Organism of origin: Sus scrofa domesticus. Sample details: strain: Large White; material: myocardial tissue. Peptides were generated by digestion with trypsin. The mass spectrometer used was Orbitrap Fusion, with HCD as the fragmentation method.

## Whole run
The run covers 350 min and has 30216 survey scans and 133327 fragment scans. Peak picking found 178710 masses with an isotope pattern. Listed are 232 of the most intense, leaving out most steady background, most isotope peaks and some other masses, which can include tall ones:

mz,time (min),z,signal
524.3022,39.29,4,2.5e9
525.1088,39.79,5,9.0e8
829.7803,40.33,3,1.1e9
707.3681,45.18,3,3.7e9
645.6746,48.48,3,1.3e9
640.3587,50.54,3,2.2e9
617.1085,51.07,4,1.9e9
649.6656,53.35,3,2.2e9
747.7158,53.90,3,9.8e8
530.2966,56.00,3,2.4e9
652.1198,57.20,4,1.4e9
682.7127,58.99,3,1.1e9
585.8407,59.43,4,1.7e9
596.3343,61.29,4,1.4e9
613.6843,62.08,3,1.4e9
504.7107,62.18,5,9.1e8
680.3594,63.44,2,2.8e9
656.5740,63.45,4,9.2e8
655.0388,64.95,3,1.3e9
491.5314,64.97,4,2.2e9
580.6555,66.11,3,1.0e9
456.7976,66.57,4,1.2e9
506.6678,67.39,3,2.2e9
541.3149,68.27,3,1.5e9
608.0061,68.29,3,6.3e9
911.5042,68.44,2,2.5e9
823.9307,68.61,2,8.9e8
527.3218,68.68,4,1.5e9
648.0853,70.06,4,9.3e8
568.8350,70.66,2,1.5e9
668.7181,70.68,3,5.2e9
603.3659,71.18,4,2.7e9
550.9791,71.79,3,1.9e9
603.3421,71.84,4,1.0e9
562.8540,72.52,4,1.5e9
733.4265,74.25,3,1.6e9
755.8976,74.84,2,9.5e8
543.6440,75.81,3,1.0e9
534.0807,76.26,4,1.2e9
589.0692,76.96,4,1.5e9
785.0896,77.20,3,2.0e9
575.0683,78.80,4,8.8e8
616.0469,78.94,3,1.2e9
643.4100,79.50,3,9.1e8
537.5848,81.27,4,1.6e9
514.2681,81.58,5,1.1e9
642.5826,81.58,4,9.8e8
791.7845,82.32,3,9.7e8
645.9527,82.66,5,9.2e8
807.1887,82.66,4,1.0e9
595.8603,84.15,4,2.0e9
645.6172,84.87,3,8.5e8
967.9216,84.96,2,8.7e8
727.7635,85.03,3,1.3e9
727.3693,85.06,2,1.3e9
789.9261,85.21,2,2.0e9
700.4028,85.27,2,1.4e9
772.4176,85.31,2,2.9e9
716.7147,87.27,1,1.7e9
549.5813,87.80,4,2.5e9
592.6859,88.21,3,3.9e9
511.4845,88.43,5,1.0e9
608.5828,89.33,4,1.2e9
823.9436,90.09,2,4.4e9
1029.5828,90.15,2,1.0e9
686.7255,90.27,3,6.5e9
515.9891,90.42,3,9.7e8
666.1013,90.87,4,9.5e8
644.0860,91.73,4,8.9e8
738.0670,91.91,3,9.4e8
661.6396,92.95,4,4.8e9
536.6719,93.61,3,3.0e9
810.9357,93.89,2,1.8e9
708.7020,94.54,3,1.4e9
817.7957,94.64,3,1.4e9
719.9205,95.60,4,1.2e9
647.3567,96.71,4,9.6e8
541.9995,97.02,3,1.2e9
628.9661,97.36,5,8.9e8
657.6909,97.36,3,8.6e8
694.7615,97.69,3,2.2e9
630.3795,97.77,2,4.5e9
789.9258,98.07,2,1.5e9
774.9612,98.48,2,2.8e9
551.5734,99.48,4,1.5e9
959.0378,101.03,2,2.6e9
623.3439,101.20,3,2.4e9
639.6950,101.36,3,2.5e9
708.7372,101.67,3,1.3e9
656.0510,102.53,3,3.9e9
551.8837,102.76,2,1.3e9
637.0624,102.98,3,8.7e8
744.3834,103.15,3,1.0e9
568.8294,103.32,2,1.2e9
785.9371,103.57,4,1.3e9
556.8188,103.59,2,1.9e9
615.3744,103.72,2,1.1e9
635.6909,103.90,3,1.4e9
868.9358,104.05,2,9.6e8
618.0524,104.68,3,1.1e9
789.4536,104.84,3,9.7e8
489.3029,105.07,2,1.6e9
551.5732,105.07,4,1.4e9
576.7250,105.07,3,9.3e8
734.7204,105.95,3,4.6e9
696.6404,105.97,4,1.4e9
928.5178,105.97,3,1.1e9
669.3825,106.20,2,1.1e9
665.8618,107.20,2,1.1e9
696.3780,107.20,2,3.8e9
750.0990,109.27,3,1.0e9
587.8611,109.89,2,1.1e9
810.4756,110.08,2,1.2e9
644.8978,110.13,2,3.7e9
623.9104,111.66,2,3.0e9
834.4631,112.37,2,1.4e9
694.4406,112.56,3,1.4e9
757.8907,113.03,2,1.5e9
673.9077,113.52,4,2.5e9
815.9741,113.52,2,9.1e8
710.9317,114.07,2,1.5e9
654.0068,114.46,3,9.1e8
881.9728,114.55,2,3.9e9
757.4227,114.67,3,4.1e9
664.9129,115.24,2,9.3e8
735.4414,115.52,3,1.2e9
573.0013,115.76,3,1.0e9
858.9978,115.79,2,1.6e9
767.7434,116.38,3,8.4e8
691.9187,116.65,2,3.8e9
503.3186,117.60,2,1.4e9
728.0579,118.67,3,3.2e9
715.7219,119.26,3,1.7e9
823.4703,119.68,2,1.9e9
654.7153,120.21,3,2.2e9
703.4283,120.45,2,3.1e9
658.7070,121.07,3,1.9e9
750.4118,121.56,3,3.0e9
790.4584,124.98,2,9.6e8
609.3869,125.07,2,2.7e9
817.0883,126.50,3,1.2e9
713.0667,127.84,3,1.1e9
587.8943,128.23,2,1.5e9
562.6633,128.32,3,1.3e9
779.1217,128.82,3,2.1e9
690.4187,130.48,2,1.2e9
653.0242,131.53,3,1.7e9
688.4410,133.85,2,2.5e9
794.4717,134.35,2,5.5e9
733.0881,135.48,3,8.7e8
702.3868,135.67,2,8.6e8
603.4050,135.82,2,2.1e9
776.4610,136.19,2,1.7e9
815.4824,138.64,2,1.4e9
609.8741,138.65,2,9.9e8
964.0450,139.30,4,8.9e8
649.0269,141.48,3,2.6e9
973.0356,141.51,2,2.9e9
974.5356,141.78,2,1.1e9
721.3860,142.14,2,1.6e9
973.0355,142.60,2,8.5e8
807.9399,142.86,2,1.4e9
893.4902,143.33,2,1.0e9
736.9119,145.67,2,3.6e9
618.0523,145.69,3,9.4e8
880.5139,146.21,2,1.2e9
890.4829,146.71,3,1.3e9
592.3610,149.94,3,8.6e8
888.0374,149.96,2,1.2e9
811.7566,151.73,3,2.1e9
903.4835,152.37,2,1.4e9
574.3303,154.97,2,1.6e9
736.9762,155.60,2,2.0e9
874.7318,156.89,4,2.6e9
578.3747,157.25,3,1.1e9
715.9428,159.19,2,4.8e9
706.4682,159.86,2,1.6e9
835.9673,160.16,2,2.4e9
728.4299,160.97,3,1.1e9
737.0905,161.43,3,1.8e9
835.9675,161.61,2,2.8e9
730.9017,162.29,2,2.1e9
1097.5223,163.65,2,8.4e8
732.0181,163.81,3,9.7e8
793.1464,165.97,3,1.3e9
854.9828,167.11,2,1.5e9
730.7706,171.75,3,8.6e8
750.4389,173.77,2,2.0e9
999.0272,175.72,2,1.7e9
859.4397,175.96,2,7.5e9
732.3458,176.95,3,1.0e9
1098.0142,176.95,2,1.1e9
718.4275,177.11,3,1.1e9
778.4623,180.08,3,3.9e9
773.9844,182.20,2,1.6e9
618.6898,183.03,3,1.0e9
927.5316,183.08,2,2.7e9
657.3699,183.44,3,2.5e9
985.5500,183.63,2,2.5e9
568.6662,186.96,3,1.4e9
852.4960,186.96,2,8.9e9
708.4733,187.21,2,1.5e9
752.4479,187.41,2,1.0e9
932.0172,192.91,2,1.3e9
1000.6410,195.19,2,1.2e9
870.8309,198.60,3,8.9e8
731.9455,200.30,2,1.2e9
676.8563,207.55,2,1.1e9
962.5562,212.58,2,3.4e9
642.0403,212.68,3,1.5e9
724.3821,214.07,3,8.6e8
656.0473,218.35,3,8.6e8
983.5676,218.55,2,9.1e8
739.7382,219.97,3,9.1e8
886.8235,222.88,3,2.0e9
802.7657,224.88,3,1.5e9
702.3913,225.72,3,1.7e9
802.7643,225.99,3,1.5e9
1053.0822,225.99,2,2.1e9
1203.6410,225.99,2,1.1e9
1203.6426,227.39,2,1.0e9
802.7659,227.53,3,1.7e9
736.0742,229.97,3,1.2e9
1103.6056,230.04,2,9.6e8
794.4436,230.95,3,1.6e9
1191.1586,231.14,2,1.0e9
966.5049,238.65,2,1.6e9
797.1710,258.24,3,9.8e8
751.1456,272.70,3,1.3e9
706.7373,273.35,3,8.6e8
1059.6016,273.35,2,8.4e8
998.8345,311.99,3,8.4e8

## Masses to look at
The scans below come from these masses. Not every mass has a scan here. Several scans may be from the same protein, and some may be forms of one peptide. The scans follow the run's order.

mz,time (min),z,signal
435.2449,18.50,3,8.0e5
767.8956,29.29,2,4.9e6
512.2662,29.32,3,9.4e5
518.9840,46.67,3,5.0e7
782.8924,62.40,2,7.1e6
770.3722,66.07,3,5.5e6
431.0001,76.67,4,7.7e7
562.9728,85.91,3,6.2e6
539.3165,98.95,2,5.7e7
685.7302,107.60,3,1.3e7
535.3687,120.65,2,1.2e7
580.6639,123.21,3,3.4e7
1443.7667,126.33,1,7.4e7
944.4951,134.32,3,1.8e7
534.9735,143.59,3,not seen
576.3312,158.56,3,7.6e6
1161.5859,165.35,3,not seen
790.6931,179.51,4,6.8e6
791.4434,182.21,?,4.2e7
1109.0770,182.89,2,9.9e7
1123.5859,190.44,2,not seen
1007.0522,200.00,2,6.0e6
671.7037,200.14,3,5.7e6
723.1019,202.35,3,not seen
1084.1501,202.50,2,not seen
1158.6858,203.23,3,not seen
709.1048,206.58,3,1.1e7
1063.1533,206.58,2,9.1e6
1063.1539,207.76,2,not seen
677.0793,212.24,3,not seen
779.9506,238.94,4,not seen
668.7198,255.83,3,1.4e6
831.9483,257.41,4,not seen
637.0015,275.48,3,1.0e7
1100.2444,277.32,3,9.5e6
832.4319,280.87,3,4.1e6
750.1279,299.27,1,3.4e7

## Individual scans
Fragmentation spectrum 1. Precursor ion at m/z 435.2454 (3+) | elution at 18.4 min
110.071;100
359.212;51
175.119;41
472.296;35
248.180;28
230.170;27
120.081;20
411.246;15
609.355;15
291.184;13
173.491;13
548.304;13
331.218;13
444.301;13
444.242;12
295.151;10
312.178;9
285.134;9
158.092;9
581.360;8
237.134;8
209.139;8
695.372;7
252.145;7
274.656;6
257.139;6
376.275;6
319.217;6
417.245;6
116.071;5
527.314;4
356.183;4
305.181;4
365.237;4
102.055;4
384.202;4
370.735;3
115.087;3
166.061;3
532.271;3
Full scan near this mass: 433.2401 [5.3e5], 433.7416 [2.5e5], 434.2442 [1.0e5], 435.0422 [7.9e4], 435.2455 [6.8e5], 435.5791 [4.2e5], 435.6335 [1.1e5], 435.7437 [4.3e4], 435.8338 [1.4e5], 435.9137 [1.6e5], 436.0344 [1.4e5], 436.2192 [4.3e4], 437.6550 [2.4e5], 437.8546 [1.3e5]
Proposed peptide: [TMT6plex]-EIHFHVHR
How sure: 0.99
Close rivals: nothing close
Protein: Lysocardiolipin acyltransferase 1 (LCLAT1, A0A287A6R9)
Fragment assignments: [(102.055, "immonium E"), (110.071, "immonium H"), (120.081, "immonium F"), (158.092, "y1-NH3"), (175.119, "y1"), (209.139, "int HV-CO"), (230.170, "cleaved tag"), (237.134, "int HV"), (257.139, "int HF-CO"), (274.656, "y4++"), (285.134, "int HF"), (295.151, "y2-NH3"), (305.181, "b3++"), (312.178, "y2"), (331.218, "a1"), (359.212, "b1"), (384.202, "int FHV"), (411.246, "y3"), (444.301, "a2"), (472.296, "b2"), (548.304, "y4"), (581.360, "a3"), (609.355, "b3"), (695.372, "y5")]

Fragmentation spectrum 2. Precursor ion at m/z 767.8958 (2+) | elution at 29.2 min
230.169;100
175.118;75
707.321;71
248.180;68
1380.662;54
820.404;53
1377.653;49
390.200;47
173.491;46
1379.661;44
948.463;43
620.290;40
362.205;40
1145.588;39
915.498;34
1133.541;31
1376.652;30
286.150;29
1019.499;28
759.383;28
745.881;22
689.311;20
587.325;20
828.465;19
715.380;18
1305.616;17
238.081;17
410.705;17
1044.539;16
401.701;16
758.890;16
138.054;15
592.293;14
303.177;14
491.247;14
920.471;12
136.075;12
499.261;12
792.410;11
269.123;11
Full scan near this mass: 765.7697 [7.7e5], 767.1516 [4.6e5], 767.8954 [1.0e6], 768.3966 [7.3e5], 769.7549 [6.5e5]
Proposed peptide: [TMT6plex]-C[Carbamidomethyl]TESLQANVQR
How sure: 0.99
Close rivals: nothing close
Protein: 60S ribosomal protein L13 (A0A8D0RLQ4)
Fragment assignments: [(175.118, "y1"), (230.169, "cleaved tag"), (286.150, "y2-NH3"), (303.177, "y2"), (362.205, "a1"), (390.200, "b1"), (491.247, "b2"), (499.261, "y4-NH3"), (587.325, "y5"), (592.293, "a3"), (620.290, "b3"), (689.311, "b4-H2O"), (707.321, "b4"), (715.380, "y6"), (758.890, "parent-H2O++"), (759.383, "parent-NH3++"), (792.410, "a5"), (820.404, "b5"), (828.465, "y7"), (915.498, "y8"), (920.471, "a6"), (948.463, "b6"), (1019.499, "b7"), (1044.539, "y9"), (1133.541, "b8"), (1145.588, "y10")]

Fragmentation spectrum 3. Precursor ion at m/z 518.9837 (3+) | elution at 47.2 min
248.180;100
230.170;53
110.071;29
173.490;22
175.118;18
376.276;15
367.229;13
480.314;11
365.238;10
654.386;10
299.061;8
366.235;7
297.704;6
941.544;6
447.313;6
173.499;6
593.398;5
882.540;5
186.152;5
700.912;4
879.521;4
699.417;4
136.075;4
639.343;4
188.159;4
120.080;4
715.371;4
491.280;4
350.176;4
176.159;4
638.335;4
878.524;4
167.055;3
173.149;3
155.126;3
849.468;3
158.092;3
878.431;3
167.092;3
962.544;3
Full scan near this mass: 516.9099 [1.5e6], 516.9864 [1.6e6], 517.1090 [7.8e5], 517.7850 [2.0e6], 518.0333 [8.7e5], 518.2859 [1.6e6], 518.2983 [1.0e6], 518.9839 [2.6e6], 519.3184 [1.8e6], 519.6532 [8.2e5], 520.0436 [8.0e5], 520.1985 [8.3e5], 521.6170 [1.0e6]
Proposed peptide: [TMT6plex]-HLLLGD[Carbamidomethyl]FPK[TMT6plex]
How sure: 0.55
Close rivals: nothing close
Protein: Lysocardiolipin acyltransferase 1 (LCLAT1, A0A287A6R9), if the peptide is right
Fragment assignments: [(110.071, "immonium H"), (120.080, "immonium F"), (230.170, "cleaved tag"), (367.229, "b1"), (376.276, "y1"), (480.314, "b2"), (593.398, "b3"), (849.468, "y5"), (962.544, "y6")]

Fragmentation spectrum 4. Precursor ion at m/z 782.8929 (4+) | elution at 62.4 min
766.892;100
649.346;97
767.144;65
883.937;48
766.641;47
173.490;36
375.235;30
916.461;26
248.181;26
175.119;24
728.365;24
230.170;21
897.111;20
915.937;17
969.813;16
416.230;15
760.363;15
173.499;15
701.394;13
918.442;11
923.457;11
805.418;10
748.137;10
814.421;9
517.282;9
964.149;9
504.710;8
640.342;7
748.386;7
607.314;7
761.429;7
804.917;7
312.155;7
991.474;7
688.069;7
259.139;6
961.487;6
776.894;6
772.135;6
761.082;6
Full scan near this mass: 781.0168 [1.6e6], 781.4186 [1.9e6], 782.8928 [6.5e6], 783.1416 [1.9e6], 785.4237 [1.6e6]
Proposed peptide: no peptide assigned

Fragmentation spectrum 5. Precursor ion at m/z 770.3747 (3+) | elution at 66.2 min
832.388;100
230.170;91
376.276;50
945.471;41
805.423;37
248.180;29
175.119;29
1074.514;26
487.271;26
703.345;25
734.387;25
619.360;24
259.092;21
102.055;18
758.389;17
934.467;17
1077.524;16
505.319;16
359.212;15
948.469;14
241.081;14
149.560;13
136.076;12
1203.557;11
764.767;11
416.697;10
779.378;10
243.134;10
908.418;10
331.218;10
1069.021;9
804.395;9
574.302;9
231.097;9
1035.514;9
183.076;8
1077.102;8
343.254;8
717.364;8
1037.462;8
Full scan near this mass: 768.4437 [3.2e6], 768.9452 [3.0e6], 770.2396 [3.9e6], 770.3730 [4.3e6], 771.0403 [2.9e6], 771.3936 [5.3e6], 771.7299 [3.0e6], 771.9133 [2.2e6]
Proposed peptide: [TMT6plex]-EQSEELEEATEADNEK[TMT6plex]
How sure: 0.99
Close rivals: nothing close
Protein: Small ribosomal subunit protein mS39 (PTCD3, A0A8D1R681)
Fragment assignments: [(102.055, "immonium E"), (230.170, "cleaved tag"), (231.097, "int TE"), (241.081, "int EE-H2O"), (243.134, "int EL"), (259.092, "int EE"), (331.218, "a1"), (359.212, "b1"), (376.276, "y1"), (487.271, "b2"), (505.319, "y2"), (574.302, "b3"), (619.360, "y3"), (703.345, "b4"), (717.364, "y4-NH3"), (734.387, "y4"), (804.395, "a5"), (805.423, "y5"), (832.388, "b5"), (934.467, "y6"), (945.471, "b6"), (1035.514, "y7"), (1074.514, "b7"), (1203.557, "b8")]

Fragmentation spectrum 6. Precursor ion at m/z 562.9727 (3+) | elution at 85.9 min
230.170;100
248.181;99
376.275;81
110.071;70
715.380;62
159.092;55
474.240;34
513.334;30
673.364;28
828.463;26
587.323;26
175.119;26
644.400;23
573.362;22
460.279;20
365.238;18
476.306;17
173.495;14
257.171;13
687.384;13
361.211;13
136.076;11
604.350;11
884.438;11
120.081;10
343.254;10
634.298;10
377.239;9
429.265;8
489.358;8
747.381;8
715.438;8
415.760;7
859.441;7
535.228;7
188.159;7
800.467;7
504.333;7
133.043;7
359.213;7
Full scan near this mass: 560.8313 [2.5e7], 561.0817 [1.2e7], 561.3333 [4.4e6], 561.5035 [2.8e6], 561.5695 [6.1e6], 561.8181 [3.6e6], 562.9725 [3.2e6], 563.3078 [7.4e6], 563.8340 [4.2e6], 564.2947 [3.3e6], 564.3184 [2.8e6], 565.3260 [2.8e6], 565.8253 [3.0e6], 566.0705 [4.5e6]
Proposed peptide: [TMT6plex]-EDLQLWC[Carbamidomethyl]HK[TMT6plex]
How sure: 0.99
Close rivals: nothing close
Protein: Lysocardiolipin acyltransferase 1 (LCLAT1, A0A287A6R9)
Fragment assignments: [(110.071, "immonium H"), (133.043, "immonium C(cam)"), (159.092, "immonium W"), (230.170, "cleaved tag"), (257.171, "y2++"), (359.213, "b1"), (376.275, "y1"), (474.240, "b2"), (513.334, "y2"), (587.323, "b3"), (673.364, "y3"), (687.384, "a4"), (715.380, "b4"), (800.467, "a5"), (828.463, "b5"), (859.441, "y4")]

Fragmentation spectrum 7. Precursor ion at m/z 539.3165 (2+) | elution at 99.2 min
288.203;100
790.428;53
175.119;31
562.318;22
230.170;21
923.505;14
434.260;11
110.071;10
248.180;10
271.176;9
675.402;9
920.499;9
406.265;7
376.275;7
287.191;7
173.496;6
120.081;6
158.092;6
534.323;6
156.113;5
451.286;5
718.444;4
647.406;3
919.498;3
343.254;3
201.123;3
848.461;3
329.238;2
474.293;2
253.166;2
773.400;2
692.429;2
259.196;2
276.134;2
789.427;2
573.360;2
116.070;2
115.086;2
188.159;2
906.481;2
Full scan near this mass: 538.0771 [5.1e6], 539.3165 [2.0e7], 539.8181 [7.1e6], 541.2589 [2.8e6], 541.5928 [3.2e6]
Proposed peptide: [TMT6plex]-GFQLDLR
How sure: 0.99
Close rivals: nothing close
Protein: Fibrillin-1 (FBN1, Q9TV36)
Fragment assignments: [(120.081, "immonium F"), (158.092, "y1-NH3"), (175.119, "y1"), (230.170, "cleaved tag"), (259.196, "a1"), (271.176, "y2-NH3"), (276.134, "int FQ"), (287.191, "b1"), (288.203, "y2"), (406.265, "a2"), (434.260, "b2"), (534.323, "a3"), (562.318, "b3"), (647.406, "a4"), (675.402, "b4"), (773.400, "b5-NH3"), (790.428, "b5")]

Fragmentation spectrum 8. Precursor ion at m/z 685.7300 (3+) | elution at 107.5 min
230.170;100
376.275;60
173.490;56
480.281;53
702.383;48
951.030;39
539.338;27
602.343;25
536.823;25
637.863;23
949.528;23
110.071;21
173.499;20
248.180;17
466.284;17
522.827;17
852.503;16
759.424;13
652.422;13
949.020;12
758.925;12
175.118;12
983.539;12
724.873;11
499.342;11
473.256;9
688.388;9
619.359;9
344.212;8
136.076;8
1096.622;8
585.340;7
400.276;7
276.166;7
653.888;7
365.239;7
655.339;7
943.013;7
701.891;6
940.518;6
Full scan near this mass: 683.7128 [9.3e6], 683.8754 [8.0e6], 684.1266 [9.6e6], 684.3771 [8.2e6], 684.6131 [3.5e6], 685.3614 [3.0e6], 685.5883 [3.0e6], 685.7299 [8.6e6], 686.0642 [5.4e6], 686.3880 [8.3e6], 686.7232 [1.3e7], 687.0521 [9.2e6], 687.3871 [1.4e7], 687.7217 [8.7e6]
Proposed peptide: [TMT6plex]-NEK[TMT6plex]EIMAEIYK[TMT6plex]
How sure: 0.99
Close rivals: nothing close
Protein: Cathepsin B (CTSB, A1E295)
Fragment assignments: [(136.076, "immonium Y"), (230.170, "cleaved tag"), (344.212, "b1"), (376.275, "y1"), (473.256, "b2"), (480.281, "b4++"), (536.823, "b5++"), (539.338, "y2"), (602.343, "b6++"), (637.863, "b7++"), (652.422, "y3"), (702.383, "b8++"), (758.925, "b9++"), (759.424, "b9++ 13C"), (852.503, "y5"), (983.539, "y6"), (1096.622, "y7")]

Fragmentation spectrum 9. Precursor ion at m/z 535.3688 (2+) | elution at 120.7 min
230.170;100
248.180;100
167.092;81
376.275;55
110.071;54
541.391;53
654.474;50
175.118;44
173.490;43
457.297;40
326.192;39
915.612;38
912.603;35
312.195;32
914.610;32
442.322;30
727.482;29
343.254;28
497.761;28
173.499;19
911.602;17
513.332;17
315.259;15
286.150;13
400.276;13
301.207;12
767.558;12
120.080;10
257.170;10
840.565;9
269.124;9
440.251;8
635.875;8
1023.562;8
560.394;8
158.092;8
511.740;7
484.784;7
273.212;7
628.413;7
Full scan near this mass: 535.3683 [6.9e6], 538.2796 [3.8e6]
Proposed peptide: [TMT6plex]-IVVLLQR
How sure: 0.90
Close rivals: nothing close
Protein: Proteasome activator complex subunit 1 (PSME1, Q64L94)
Fragment assignments: [(158.092, "y1-NH3"), (175.118, "y1"), (230.170, "cleaved tag"), (286.150, "y2-NH3"), (315.259, "a1"), (343.254, "b1"), (442.322, "b2"), (541.391, "b3"), (628.413, "y5"), (654.474, "b4"), (727.482, "y6"), (767.558, "b5")]

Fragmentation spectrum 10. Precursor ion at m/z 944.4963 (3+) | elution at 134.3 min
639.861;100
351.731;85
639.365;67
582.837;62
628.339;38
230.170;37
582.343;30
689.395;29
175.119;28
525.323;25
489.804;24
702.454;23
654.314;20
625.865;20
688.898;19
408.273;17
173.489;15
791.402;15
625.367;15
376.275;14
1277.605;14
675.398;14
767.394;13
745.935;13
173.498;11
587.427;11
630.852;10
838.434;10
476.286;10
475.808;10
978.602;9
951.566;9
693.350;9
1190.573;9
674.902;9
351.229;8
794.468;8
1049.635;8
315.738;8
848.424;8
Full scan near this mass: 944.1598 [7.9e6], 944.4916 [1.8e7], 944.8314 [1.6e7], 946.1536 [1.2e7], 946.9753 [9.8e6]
Proposed peptide: no reliable match

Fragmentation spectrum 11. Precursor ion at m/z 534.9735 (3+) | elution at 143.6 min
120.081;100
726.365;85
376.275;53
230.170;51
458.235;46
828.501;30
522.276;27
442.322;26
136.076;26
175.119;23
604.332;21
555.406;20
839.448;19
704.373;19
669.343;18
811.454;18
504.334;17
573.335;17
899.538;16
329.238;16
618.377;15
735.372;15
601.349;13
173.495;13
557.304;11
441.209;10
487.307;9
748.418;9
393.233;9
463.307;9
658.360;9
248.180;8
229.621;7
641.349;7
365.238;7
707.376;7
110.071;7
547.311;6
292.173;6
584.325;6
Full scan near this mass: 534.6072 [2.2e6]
Proposed peptide: [TMT6plex]-VIITGDAFVPGER
How sure: 0.99
Close rivals: nothing close
Protein: Lysocardiolipin acyltransferase 1 (LCLAT1, A0A287A6R9)
Fragment assignments: [(120.081, "immonium F"), (175.119, "y1"), (229.621, "y4++"), (230.170, "cleaved tag"), (329.238, "b1"), (441.209, "y4-NH3"), (442.322, "b2"), (458.235, "y4"), (555.406, "b3"), (557.304, "y5"), (704.373, "y6"), (828.501, "b6"), (899.538, "b7")]
Probable second peptide in the scan: [TMT6plex]-YEFGIFNQK[TMT6plex]/3 at m/z 535.30, with y1 376.275, y2 504.334, b2 522.276, y3 618.377, b3 669.343, b4 726.365, b5 839.448

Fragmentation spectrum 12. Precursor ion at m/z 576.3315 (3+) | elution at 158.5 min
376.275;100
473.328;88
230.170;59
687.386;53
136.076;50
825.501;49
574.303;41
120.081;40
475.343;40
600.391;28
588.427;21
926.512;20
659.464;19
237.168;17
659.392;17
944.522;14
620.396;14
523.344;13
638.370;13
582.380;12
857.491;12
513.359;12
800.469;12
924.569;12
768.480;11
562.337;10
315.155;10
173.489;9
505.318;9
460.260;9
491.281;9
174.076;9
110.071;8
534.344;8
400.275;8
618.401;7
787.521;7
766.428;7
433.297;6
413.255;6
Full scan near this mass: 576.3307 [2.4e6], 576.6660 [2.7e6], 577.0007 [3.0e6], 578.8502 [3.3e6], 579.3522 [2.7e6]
Proposed peptide: [TMT6plex]-TENLLGSYFPK[TMT6plex]
How sure: 0.99
Close rivals: nothing close
Protein: Proteasome activator complex subunit 1 (PSME1, Q64L94)
Fragment assignments: [(120.081, "immonium F"), (136.076, "immonium Y"), (230.170, "cleaved tag"), (237.168, "y2++"), (376.275, "y1"), (460.260, "b2"), (473.328, "y2"), (574.303, "b3"), (620.396, "y3"), (659.392, "a4"), (687.386, "b4"), (766.428, "y4-NH3"), (800.469, "b5"), (857.491, "b6"), (926.512, "b7-H2O"), (944.522, "b7")]

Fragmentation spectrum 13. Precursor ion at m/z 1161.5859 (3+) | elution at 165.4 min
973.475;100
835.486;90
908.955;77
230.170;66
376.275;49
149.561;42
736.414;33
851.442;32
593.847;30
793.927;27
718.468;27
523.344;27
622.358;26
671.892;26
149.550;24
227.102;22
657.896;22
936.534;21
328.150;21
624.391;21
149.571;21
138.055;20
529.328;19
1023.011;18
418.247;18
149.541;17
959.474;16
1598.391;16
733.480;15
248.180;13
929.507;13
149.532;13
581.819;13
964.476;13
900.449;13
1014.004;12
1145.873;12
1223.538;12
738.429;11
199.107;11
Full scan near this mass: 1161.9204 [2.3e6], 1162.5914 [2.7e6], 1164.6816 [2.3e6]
Proposed peptide: [TMT6plex]-MK[TMT6plex]PIEEGVEDDDEVFEPETPNTFK[TMT6plex]
How sure: 0.99
Close rivals: nothing close
Protein: Popeye domain-containing protein 1 (POPDC1, B8Q0B2)
Fragment assignments: [(199.107, "int TP"), (227.102, "int EP"), (230.170, "cleaved tag"), (328.150, "int PET"), (376.275, "y1"), (418.247, "y5++"), (523.344, "y2"), (529.328, "b5++"), (581.819, "y8++"), (593.847, "b6++"), (622.358, "b7++"), (624.391, "y3"), (671.892, "b8++"), (718.468, "b2"), (736.414, "b9++"), (738.429, "y4"), (793.927, "b10++"), (835.486, "y5"), (851.442, "b11++"), (900.449, "b12-NH3++"), (908.955, "b12++"), (936.534, "y6"), (964.476, "b13-H2O++"), (973.475, "b13++"), (1014.004, "b14-H2O++"), (1023.011, "b14++")]

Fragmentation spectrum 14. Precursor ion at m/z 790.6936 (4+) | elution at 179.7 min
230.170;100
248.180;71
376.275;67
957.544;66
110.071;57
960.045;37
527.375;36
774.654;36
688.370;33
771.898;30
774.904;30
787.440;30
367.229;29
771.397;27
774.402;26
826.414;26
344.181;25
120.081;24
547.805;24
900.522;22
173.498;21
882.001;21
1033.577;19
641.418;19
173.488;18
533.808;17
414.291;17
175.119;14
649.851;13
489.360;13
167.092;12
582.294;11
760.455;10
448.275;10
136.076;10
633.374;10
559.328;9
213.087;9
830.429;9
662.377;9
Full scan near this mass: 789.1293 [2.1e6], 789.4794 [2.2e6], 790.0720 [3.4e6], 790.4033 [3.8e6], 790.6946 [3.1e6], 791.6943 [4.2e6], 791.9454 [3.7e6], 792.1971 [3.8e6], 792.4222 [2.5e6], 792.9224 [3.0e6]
Proposed peptide: unidentified

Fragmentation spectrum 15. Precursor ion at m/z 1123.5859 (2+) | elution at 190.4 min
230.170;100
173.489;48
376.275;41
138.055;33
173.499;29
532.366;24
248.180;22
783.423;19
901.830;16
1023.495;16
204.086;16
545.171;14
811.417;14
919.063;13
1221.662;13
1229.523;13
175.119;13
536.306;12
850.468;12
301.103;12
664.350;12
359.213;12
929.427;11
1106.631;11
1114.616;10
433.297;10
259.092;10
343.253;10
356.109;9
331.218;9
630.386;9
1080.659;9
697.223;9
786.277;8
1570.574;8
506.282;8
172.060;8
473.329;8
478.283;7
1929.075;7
Proposed peptide: not identified

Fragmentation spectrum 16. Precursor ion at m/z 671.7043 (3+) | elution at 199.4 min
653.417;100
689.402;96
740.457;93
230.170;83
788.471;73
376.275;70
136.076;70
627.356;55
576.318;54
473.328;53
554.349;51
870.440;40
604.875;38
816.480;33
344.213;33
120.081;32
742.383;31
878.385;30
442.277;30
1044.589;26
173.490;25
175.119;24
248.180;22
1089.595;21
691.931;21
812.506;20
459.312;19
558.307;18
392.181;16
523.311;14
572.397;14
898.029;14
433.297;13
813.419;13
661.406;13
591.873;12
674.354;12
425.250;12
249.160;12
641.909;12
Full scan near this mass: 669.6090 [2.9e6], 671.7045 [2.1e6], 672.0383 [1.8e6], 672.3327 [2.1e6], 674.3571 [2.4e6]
Proposed peptide: [TMT6plex]-NPLVYLDVGADGQPLGR
How sure: 0.99
Close rivals: nothing close
Protein: Peptidyl-prolyl cis-trans isomerase (PPIF, F1S2E3)
Fragment assignments: [(136.076, "immonium Y"), (175.119, "y1"), (230.170, "cleaved tag"), (344.213, "b1"), (392.181, "int YLD"), (425.250, "y4-NH3"), (442.277, "y4"), (554.349, "b3"), (627.356, "y6"), (653.417, "b4"), (742.383, "y7"), (813.419, "y8"), (816.480, "b5"), (870.440, "y9"), (1044.589, "b7")]
Probable second peptide in the scan: [TMT6plex]-STASLVVSDIPTVLTRPLEPK[TMT6plex]/4 at m/z 671.15, with y1 376.275, y2 473.328, b4 576.318, b5 689.402, b6 788.471, y5 812.506, b9 1089.595

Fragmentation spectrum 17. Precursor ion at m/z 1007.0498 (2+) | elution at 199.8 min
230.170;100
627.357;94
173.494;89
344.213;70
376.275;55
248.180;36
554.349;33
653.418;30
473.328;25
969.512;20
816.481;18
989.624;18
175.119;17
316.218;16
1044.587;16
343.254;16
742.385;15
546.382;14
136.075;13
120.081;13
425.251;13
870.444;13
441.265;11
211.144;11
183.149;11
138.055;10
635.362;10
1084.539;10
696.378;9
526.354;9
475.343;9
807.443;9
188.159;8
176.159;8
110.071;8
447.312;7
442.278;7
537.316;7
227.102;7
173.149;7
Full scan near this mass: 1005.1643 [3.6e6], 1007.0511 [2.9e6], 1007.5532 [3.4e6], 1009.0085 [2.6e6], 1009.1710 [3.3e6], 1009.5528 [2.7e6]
Same neutral mass as scan 16, at another charge and at about the same time. Recurring here: that scan's b4, b5, b7, y1, y4, y6, y7 and y9.
Proposed peptide: [TMT6plex]-NPLVYLDVGADGQPLGR
How sure: 0.99
Close rivals: nothing close
Protein: Peptidyl-prolyl cis-trans isomerase (PPIF, F1S2E3)
Fragment assignments: [(136.075, "immonium Y"), (175.119, "y1"), (183.149, "int PL-CO"), (211.144, "int PL"), (230.170, "cleaved tag"), (316.218, "a1"), (344.213, "b1"), (425.251, "y4-NH3"), (441.265, "b2"), (442.278, "y4"), (526.354, "a3"), (554.349, "b3"), (627.357, "y6"), (653.418, "b4"), (742.385, "y7"), (816.481, "b5"), (870.444, "y9"), (969.512, "y10"), (1044.587, "b7"), (1084.539, "y11")]

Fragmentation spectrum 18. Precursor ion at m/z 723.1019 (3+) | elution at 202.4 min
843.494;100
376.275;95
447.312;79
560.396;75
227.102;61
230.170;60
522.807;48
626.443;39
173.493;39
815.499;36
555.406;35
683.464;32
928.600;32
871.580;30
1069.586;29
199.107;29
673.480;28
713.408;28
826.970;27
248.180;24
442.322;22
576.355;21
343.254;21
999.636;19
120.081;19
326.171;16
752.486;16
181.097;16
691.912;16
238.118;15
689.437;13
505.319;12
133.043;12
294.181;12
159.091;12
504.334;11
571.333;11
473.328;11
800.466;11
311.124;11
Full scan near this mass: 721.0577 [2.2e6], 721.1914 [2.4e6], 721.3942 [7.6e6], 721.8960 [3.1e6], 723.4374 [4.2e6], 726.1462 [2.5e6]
Proposed peptide: [TMT6plex]-IVLAGC[Carbamidomethyl]PEVAGPTLLAK[TMT6plex]
How sure: 0.99
Close rivals: nothing close
Protein: trans-L-3-hydroxyproline dehydratase (L3HYPDH, A0A8D1YMA9)
Fragment assignments: [(133.043, "immonium C(cam)"), (181.097, "int PT-H2O"), (199.107, "int PT"), (227.102, "int PE"), (230.170, "cleaved tag"), (326.171, "int PEV"), (343.254, "b1"), (376.275, "y1"), (442.322, "b2"), (447.312, "y2"), (555.406, "b3"), (560.396, "y3"), (626.443, "b4"), (673.480, "y4"), (683.464, "b5"), (815.499, "a6"), (843.494, "b6"), (871.580, "y6"), (928.600, "y7"), (999.636, "y8"), (1069.586, "b8")]

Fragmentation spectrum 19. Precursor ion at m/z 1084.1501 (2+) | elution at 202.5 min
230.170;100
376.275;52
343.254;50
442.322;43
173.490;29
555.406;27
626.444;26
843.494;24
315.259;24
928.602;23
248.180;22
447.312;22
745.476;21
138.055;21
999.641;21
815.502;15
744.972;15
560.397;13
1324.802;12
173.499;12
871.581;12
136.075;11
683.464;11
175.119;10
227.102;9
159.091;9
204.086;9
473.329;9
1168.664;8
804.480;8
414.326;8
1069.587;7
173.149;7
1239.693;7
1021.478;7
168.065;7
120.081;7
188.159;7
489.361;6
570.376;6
The same neutral mass as scan 18, at another charge and at about the same time. The peaks in common include that scan's b6, b8, y1, y2, y3, y6, y7 and y8.
Proposed peptide: [TMT6plex]-IVLAGC[Carbamidomethyl]PEVAGPTLLAK[TMT6plex]
How sure: 0.99
Close rivals: nothing close
Protein: trans-L-3-hydroxyproline dehydratase (L3HYPDH, A0A8D1YMA9)
Fragment assignments: [(227.102, "int PE"), (230.170, "cleaved tag"), (315.259, "a1"), (343.254, "b1"), (376.275, "y1"), (414.326, "a2"), (442.322, "b2"), (447.312, "y2"), (555.406, "b3"), (560.397, "y3"), (626.444, "b4"), (683.464, "b5"), (815.502, "a6"), (843.494, "b6"), (871.581, "y6"), (928.602, "y7"), (999.641, "y8"), (1069.587, "b8"), (1168.664, "b9"), (1239.693, "b10"), (1324.802, "y11")]

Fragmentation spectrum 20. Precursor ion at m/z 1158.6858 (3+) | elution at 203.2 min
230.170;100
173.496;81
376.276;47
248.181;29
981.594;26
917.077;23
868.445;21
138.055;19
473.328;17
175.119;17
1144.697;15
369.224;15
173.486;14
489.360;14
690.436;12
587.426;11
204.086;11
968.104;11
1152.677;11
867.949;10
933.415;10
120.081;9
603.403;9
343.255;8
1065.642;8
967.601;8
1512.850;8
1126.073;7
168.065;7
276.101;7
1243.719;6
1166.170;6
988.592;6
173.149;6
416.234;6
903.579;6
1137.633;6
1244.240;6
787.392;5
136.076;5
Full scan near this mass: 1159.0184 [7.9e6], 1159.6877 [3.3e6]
Proposed peptide: [TMT6plex]-K[TMT6plex]ISELDAFLK[TMT6plex]EPALNEANLSNLK[TMT6plex]
How sure: 0.90
Close rivals: nothing close
Protein: Proteasome activator complex subunit 1 (PSME1, Q64L94)
Fragment assignments: [(120.081, "immonium F"), (230.170, "cleaved tag"), (376.276, "y1"), (489.360, "y2"), (587.426, "b1"), (603.403, "y3"), (690.436, "y4"), (917.077, "b10++"), (981.594, "b11++"), (988.592, "y7"), (1065.642, "b13++"), (1144.697, "b6"), (1152.677, "parent-H2O+++"), (1243.719, "b16++"), (1512.850, "y12")]

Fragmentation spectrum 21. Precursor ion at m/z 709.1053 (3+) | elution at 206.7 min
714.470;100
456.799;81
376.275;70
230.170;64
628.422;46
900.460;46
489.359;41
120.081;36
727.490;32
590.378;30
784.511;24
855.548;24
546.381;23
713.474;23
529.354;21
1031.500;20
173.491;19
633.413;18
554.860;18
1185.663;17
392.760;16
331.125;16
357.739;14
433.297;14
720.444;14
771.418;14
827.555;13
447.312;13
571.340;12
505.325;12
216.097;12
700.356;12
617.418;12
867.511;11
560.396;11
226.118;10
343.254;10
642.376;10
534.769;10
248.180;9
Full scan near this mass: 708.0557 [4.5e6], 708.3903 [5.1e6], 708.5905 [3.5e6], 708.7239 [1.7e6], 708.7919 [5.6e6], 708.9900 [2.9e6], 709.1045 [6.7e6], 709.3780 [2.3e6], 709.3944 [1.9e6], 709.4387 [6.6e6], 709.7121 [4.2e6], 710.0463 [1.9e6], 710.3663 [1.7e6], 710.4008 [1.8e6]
Proposed peptide: [TMT6plex]-VTVVVGASQDIIPQLK[TMT6plex]
How sure: 0.99
Close rivals: nothing close
Protein: Catechol O-methyltransferase (COMT, Q99028)
Fragment assignments: [(216.097, "int SQ"), (226.118, "int PQ"), (230.170, "cleaved tag"), (331.125, "int SQD"), (357.739, "y4++"), (376.275, "y1"), (489.359, "y2"), (529.354, "b3"), (617.418, "y3"), (628.422, "b4"), (714.470, "y4"), (727.490, "b5"), (784.511, "b6"), (827.555, "y5"), (855.548, "b7"), (1185.663, "b10")]

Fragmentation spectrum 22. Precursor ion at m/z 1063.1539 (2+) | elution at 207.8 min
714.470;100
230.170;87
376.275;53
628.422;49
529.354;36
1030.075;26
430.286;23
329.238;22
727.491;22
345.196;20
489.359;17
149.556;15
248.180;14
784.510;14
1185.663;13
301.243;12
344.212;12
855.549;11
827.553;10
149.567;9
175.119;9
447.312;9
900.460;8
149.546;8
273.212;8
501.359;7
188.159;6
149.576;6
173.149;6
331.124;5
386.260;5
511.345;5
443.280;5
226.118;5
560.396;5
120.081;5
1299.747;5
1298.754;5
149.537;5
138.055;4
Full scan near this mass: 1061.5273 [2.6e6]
Same neutral mass as scan 21, at another charge. The peaks in common include scan 21's b5, b6, b7, b10, y1, y2, y4 and y5.
Proposed peptide: [TMT6plex]-VTVVVGASQDIIPQLK[TMT6plex]
How sure: 0.99
Close rivals: nothing close
Protein: Catechol O-methyltransferase (COMT, Q99028)
Fragment assignments: [(226.118, "int PQ"), (230.170, "cleaved tag"), (301.243, "a1"), (329.238, "b1"), (331.124, "int SQD"), (376.275, "y1"), (430.286, "b2"), (489.359, "y2"), (501.359, "a3"), (511.345, "b3-H2O"), (529.354, "b3"), (628.422, "b4"), (714.470, "y4"), (727.491, "b5"), (784.510, "b6"), (827.553, "y5"), (855.549, "b7"), (1185.663, "b10"), (1298.754, "b11"), (1299.747, "b11 13C")]

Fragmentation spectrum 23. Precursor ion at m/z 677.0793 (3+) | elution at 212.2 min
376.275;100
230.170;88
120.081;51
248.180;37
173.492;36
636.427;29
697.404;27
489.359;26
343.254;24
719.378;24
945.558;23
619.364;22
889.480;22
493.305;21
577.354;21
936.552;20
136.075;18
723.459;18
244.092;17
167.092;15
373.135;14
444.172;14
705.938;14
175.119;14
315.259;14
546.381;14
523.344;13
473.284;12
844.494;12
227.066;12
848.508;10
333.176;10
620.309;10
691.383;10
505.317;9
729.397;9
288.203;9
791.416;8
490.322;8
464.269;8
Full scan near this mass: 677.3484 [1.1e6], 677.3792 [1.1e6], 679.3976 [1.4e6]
Proposed peptide: [TMT6plex]-LFEPLRVPPDLFK[TMT6plex]
How sure: 0.99
Close rivals: nothing close
Protein: Popeye domain-containing protein 1 (POPDC1, B8Q0B2)
Fragment assignments: [(120.081, "immonium F"), (230.170, "cleaved tag"), (315.259, "a1"), (343.254, "b1"), (376.275, "y1"), (473.284, "y6++"), (490.322, "b2"), (493.305, "b6++"), (523.344, "y2"), (619.364, "b3"), (636.427, "y3"), (697.404, "b10++"), (705.938, "y10++"), (848.508, "y5"), (945.558, "y6")]

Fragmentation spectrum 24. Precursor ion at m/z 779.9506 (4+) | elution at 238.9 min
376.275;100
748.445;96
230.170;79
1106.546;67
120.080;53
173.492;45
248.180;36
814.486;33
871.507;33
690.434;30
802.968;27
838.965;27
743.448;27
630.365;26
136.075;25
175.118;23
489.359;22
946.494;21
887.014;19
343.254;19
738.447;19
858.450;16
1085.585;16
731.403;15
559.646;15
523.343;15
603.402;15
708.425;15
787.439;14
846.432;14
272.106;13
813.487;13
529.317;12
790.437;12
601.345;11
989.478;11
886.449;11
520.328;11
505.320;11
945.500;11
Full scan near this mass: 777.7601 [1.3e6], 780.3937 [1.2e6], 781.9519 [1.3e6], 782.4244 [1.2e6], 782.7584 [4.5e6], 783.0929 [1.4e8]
Relative to scan 20, the neutral mass is about 357.26 Da lighter. Recurring here: that scan's y1, y2, y3 and y4. Moved by the same mass, divided by the ion's charge: that scan's b6 to 787.439 (b5 here), b10++ to 738.447 (b9++ here), b11++ to 802.968 (b10++ here), b13++ to 887.014 (b12++ here).
Proposed peptide: [TMT6plex]-ISELDAFLK[TMT6plex]EPALNEANLSNLK[TMT6plex]
How sure: 0.90
Close rivals: nothing close
Protein: Proteasome activator complex subunit 1 (PSME1, Q64L94)
Fragment assignments: [(120.080, "immonium F"), (230.170, "cleaved tag"), (343.254, "b1"), (376.275, "y1"), (489.359, "y2"), (603.402, "y3"), (690.434, "y4"), (738.447, "b9++"), (787.439, "b5"), (802.968, "b10++"), (887.014, "b12++")]

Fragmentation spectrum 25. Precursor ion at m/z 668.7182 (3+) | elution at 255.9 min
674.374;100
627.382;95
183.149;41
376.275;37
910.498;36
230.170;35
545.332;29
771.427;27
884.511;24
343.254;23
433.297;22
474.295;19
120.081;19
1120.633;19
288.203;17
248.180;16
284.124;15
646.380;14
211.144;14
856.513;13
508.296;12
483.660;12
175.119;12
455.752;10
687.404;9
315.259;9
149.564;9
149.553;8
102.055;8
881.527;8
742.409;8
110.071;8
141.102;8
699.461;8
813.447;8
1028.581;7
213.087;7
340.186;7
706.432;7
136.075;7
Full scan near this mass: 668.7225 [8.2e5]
Proposed peptide: [TMT6plex]-IMAEPIPLPADPLELR
How sure: 0.99
Close rivals: nothing close
Protein: SURF1-like protein (A0A480JM48)
Fragment assignments: [(102.055, "immonium E"), (175.119, "y1"), (183.149, "int PI-CO"), (211.144, "int PI"), (213.087, "int DP"), (230.170, "cleaved tag"), (284.124, "int PAD"), (288.203, "y2"), (315.259, "a1"), (340.186, "int EPI"), (343.254, "b1"), (455.752, "y8++"), (474.295, "b2"), (545.332, "b3"), (627.382, "y5"), (646.380, "a4"), (674.374, "b4"), (742.409, "y6"), (771.427, "b5"), (813.447, "y7"), (856.513, "a6"), (884.511, "b6"), (910.498, "y8"), (1120.633, "y10")]

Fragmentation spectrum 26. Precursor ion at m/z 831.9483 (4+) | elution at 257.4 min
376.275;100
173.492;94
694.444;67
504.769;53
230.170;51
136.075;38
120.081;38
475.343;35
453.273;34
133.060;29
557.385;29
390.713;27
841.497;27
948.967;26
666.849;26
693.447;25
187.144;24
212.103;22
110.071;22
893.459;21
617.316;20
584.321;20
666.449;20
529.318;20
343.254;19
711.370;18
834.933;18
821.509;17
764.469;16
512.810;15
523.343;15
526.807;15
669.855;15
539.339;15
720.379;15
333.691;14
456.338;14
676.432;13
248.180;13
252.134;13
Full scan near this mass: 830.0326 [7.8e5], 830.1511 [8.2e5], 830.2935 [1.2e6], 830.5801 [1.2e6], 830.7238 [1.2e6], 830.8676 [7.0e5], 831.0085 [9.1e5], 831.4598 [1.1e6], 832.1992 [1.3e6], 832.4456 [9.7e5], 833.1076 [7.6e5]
Proposed peptide: no peptide assigned

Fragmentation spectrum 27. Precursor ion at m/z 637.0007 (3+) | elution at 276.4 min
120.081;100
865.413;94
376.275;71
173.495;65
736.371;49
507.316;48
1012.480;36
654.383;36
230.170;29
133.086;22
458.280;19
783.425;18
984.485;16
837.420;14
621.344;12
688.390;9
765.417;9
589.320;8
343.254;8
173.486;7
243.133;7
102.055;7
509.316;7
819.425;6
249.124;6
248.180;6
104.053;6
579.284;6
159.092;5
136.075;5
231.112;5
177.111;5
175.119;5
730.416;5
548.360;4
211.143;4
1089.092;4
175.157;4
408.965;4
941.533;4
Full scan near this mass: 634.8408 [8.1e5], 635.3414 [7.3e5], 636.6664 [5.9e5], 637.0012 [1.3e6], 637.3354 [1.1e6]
Proposed peptide: no confident match
Several fragments fit a peptide of similar m/z: [TMT6plex]-IDYDEFLEFMK[TMT6plex]/3 at m/z 636.67, with y1 376.275, b2 458.280, y2 507.316, b3 621.344, y3 654.383, b4 736.371, y4 783.425, b5 865.413, b6 1012.480

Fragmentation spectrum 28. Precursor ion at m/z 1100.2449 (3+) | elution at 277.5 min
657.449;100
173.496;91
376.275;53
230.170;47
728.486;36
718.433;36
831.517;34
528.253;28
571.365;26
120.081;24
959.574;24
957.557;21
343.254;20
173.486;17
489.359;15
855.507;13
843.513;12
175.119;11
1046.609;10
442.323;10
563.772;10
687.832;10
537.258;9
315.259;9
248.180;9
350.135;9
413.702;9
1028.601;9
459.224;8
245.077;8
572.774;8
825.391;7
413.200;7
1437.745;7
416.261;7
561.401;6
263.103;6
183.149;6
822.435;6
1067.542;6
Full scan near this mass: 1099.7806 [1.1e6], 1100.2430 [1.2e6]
Proposed peptide: [TMT6plex]-HEEEAFTAFTLVPEDTPLSVPYPPLLR isolated at M+1
How sure: 0.60
Close rivals: nothing close
Protein: Mitochondrial ribosomal protein S34 (MRPS34, A0A287AVS9), if the peptide is right
Fragment assignments: [(120.081, "immonium F"), (175.119, "y1"), (230.170, "cleaved tag"), (413.200, "b5++"), (413.702, "b5++ 13C"), (528.253, "b7-H2O++"), (537.258, "b7++"), (563.772, "b8-H2O++"), (572.774, "b8++"), (687.832, "b10-H2O++"), (825.391, "b5"), (855.507, "y7")]

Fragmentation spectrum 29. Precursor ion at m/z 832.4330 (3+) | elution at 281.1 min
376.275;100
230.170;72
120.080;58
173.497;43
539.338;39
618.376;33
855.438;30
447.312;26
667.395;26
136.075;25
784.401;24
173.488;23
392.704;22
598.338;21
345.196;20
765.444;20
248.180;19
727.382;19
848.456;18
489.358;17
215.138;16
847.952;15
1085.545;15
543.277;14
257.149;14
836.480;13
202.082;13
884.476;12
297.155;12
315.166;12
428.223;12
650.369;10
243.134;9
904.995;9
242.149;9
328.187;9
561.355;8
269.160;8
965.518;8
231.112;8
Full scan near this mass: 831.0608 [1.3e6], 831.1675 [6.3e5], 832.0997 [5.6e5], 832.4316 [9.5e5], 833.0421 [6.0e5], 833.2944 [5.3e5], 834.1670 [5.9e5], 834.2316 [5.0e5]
Proposed peptide: [TMT6plex]-N[Deamidated]GPVEGAFTVYSDFLQYK[TMT6plex] isolated at M+1
How sure: 0.45
Close rivals: nothing close
Protein: Cathepsin B (CTSB, A1E295), if the peptide is right
Fragment assignments: [(120.080, "immonium F"), (136.075, "immonium Y"), (230.170, "cleaved tag"), (242.149, "int LQ"), (345.196, "b1"), (376.275, "y1"), (539.338, "y2"), (598.338, "b4"), (650.369, "y3-NH3"), (667.395, "y3"), (727.382, "b5"), (784.401, "b6"), (855.438, "b7"), (1085.545, "b9-H2O")]

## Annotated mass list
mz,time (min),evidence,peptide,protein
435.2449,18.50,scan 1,[TMT6plex]-EIHFHVHR,LCLAT1
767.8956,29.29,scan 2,[TMT6plex]-C[Carbamidomethyl]TESLQANVQR,60S ribosomal protein L13 (A0A8D0RLQ4)
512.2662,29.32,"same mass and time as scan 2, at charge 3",[TMT6plex]-C[Carbamidomethyl]TESLQANVQR,60S ribosomal protein L13 (A0A8D0RLQ4)
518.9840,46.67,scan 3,[TMT6plex]-HLLLGD[Carbamidomethyl]FPK[TMT6plex] (uncertain),"LCLAT1, if the peptide is right"
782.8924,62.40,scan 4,unassigned,-
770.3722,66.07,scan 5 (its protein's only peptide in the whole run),[TMT6plex]-EQSEELEEATEADNEK[TMT6plex],PTCD3 (rests on one peptide)
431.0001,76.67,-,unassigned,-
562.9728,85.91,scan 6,[TMT6plex]-EDLQLWC[Carbamidomethyl]HK[TMT6plex],LCLAT1
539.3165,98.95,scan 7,[TMT6plex]-GFQLDLR,FBN1
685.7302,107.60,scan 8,[TMT6plex]-NEK[TMT6plex]EIMAEIYK[TMT6plex],CTSB
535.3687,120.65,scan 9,[TMT6plex]-IVVLLQR,PSME1
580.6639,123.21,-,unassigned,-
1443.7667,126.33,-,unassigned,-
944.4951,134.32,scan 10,unassigned,-
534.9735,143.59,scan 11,[TMT6plex]-VIITGDAFVPGER,LCLAT1
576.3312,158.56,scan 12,[TMT6plex]-TENLLGSYFPK[TMT6plex],PSME1
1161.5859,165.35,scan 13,[TMT6plex]-MK[TMT6plex]PIEEGVEDDDEVFEPETPNTFK[TMT6plex],POPDC1
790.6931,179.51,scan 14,unassigned,-
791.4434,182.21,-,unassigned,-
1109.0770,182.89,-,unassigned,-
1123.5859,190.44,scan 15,unassigned,-
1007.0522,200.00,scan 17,[TMT6plex]-NPLVYLDVGADGQPLGR,PPIF
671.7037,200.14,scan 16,[TMT6plex]-NPLVYLDVGADGQPLGR,PPIF
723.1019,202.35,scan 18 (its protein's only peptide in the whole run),[TMT6plex]-IVLAGC[Carbamidomethyl]PEVAGPTLLAK[TMT6plex],L3HYPDH (rests on one peptide)
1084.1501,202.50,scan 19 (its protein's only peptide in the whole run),[TMT6plex]-IVLAGC[Carbamidomethyl]PEVAGPTLLAK[TMT6plex],L3HYPDH (rests on one peptide)
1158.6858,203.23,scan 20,[TMT6plex]-K[TMT6plex]ISELDAFLK[TMT6plex]EPALNEANLSNLK[TMT6plex],PSME1
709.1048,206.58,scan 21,[TMT6plex]-VTVVVGASQDIIPQLK[TMT6plex],COMT
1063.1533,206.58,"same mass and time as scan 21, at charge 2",[TMT6plex]-VTVVVGASQDIIPQLK[TMT6plex],COMT
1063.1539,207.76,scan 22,[TMT6plex]-VTVVVGASQDIIPQLK[TMT6plex],COMT
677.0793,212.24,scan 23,[TMT6plex]-LFEPLRVPPDLFK[TMT6plex],POPDC1
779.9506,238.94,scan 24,[TMT6plex]-ISELDAFLK[TMT6plex]EPALNEANLSNLK[TMT6plex],PSME1
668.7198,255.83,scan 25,[TMT6plex]-IMAEPIPLPADPLELR,SURF1-like protein (A0A480JM48)
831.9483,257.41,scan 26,unassigned,-
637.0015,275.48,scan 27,unassigned,-
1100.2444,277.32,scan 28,[TMT6plex]-HEEEAFTAFTLVPEDTPLSVPYPPLLR isolated at M+1 (uncertain),"MRPS34, if the peptide is right"
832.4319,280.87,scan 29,[TMT6plex]-N[Deamidated]GPVEGAFTVYSDFLQYK[TMT6plex] isolated at M+1 (only a guess),"CTSB, if the peptide is right"
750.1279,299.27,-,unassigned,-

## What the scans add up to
- Scans 1, 6 and 11: 3 peptides of Lysocardiolipin acyltransferase 1 (LCLAT1, A0A287A6R9). These scans cover residues 66-78, 242-249 and 260-268 of its 395 residues. Scan 3 may belong here too.
- Scans 9, 12, 20 and 24: 4 peptides of Proteasome activator complex subunit 1 (PSME1, Q64L94). These scans cover residues 25-58 and 110-116 of its 249 residues.
- Scans 13 and 23: 2 peptides of Popeye domain-containing protein 1 (POPDC1, B8Q0B2). These scans cover residues 131-143 and 332-355 of its 360 residues.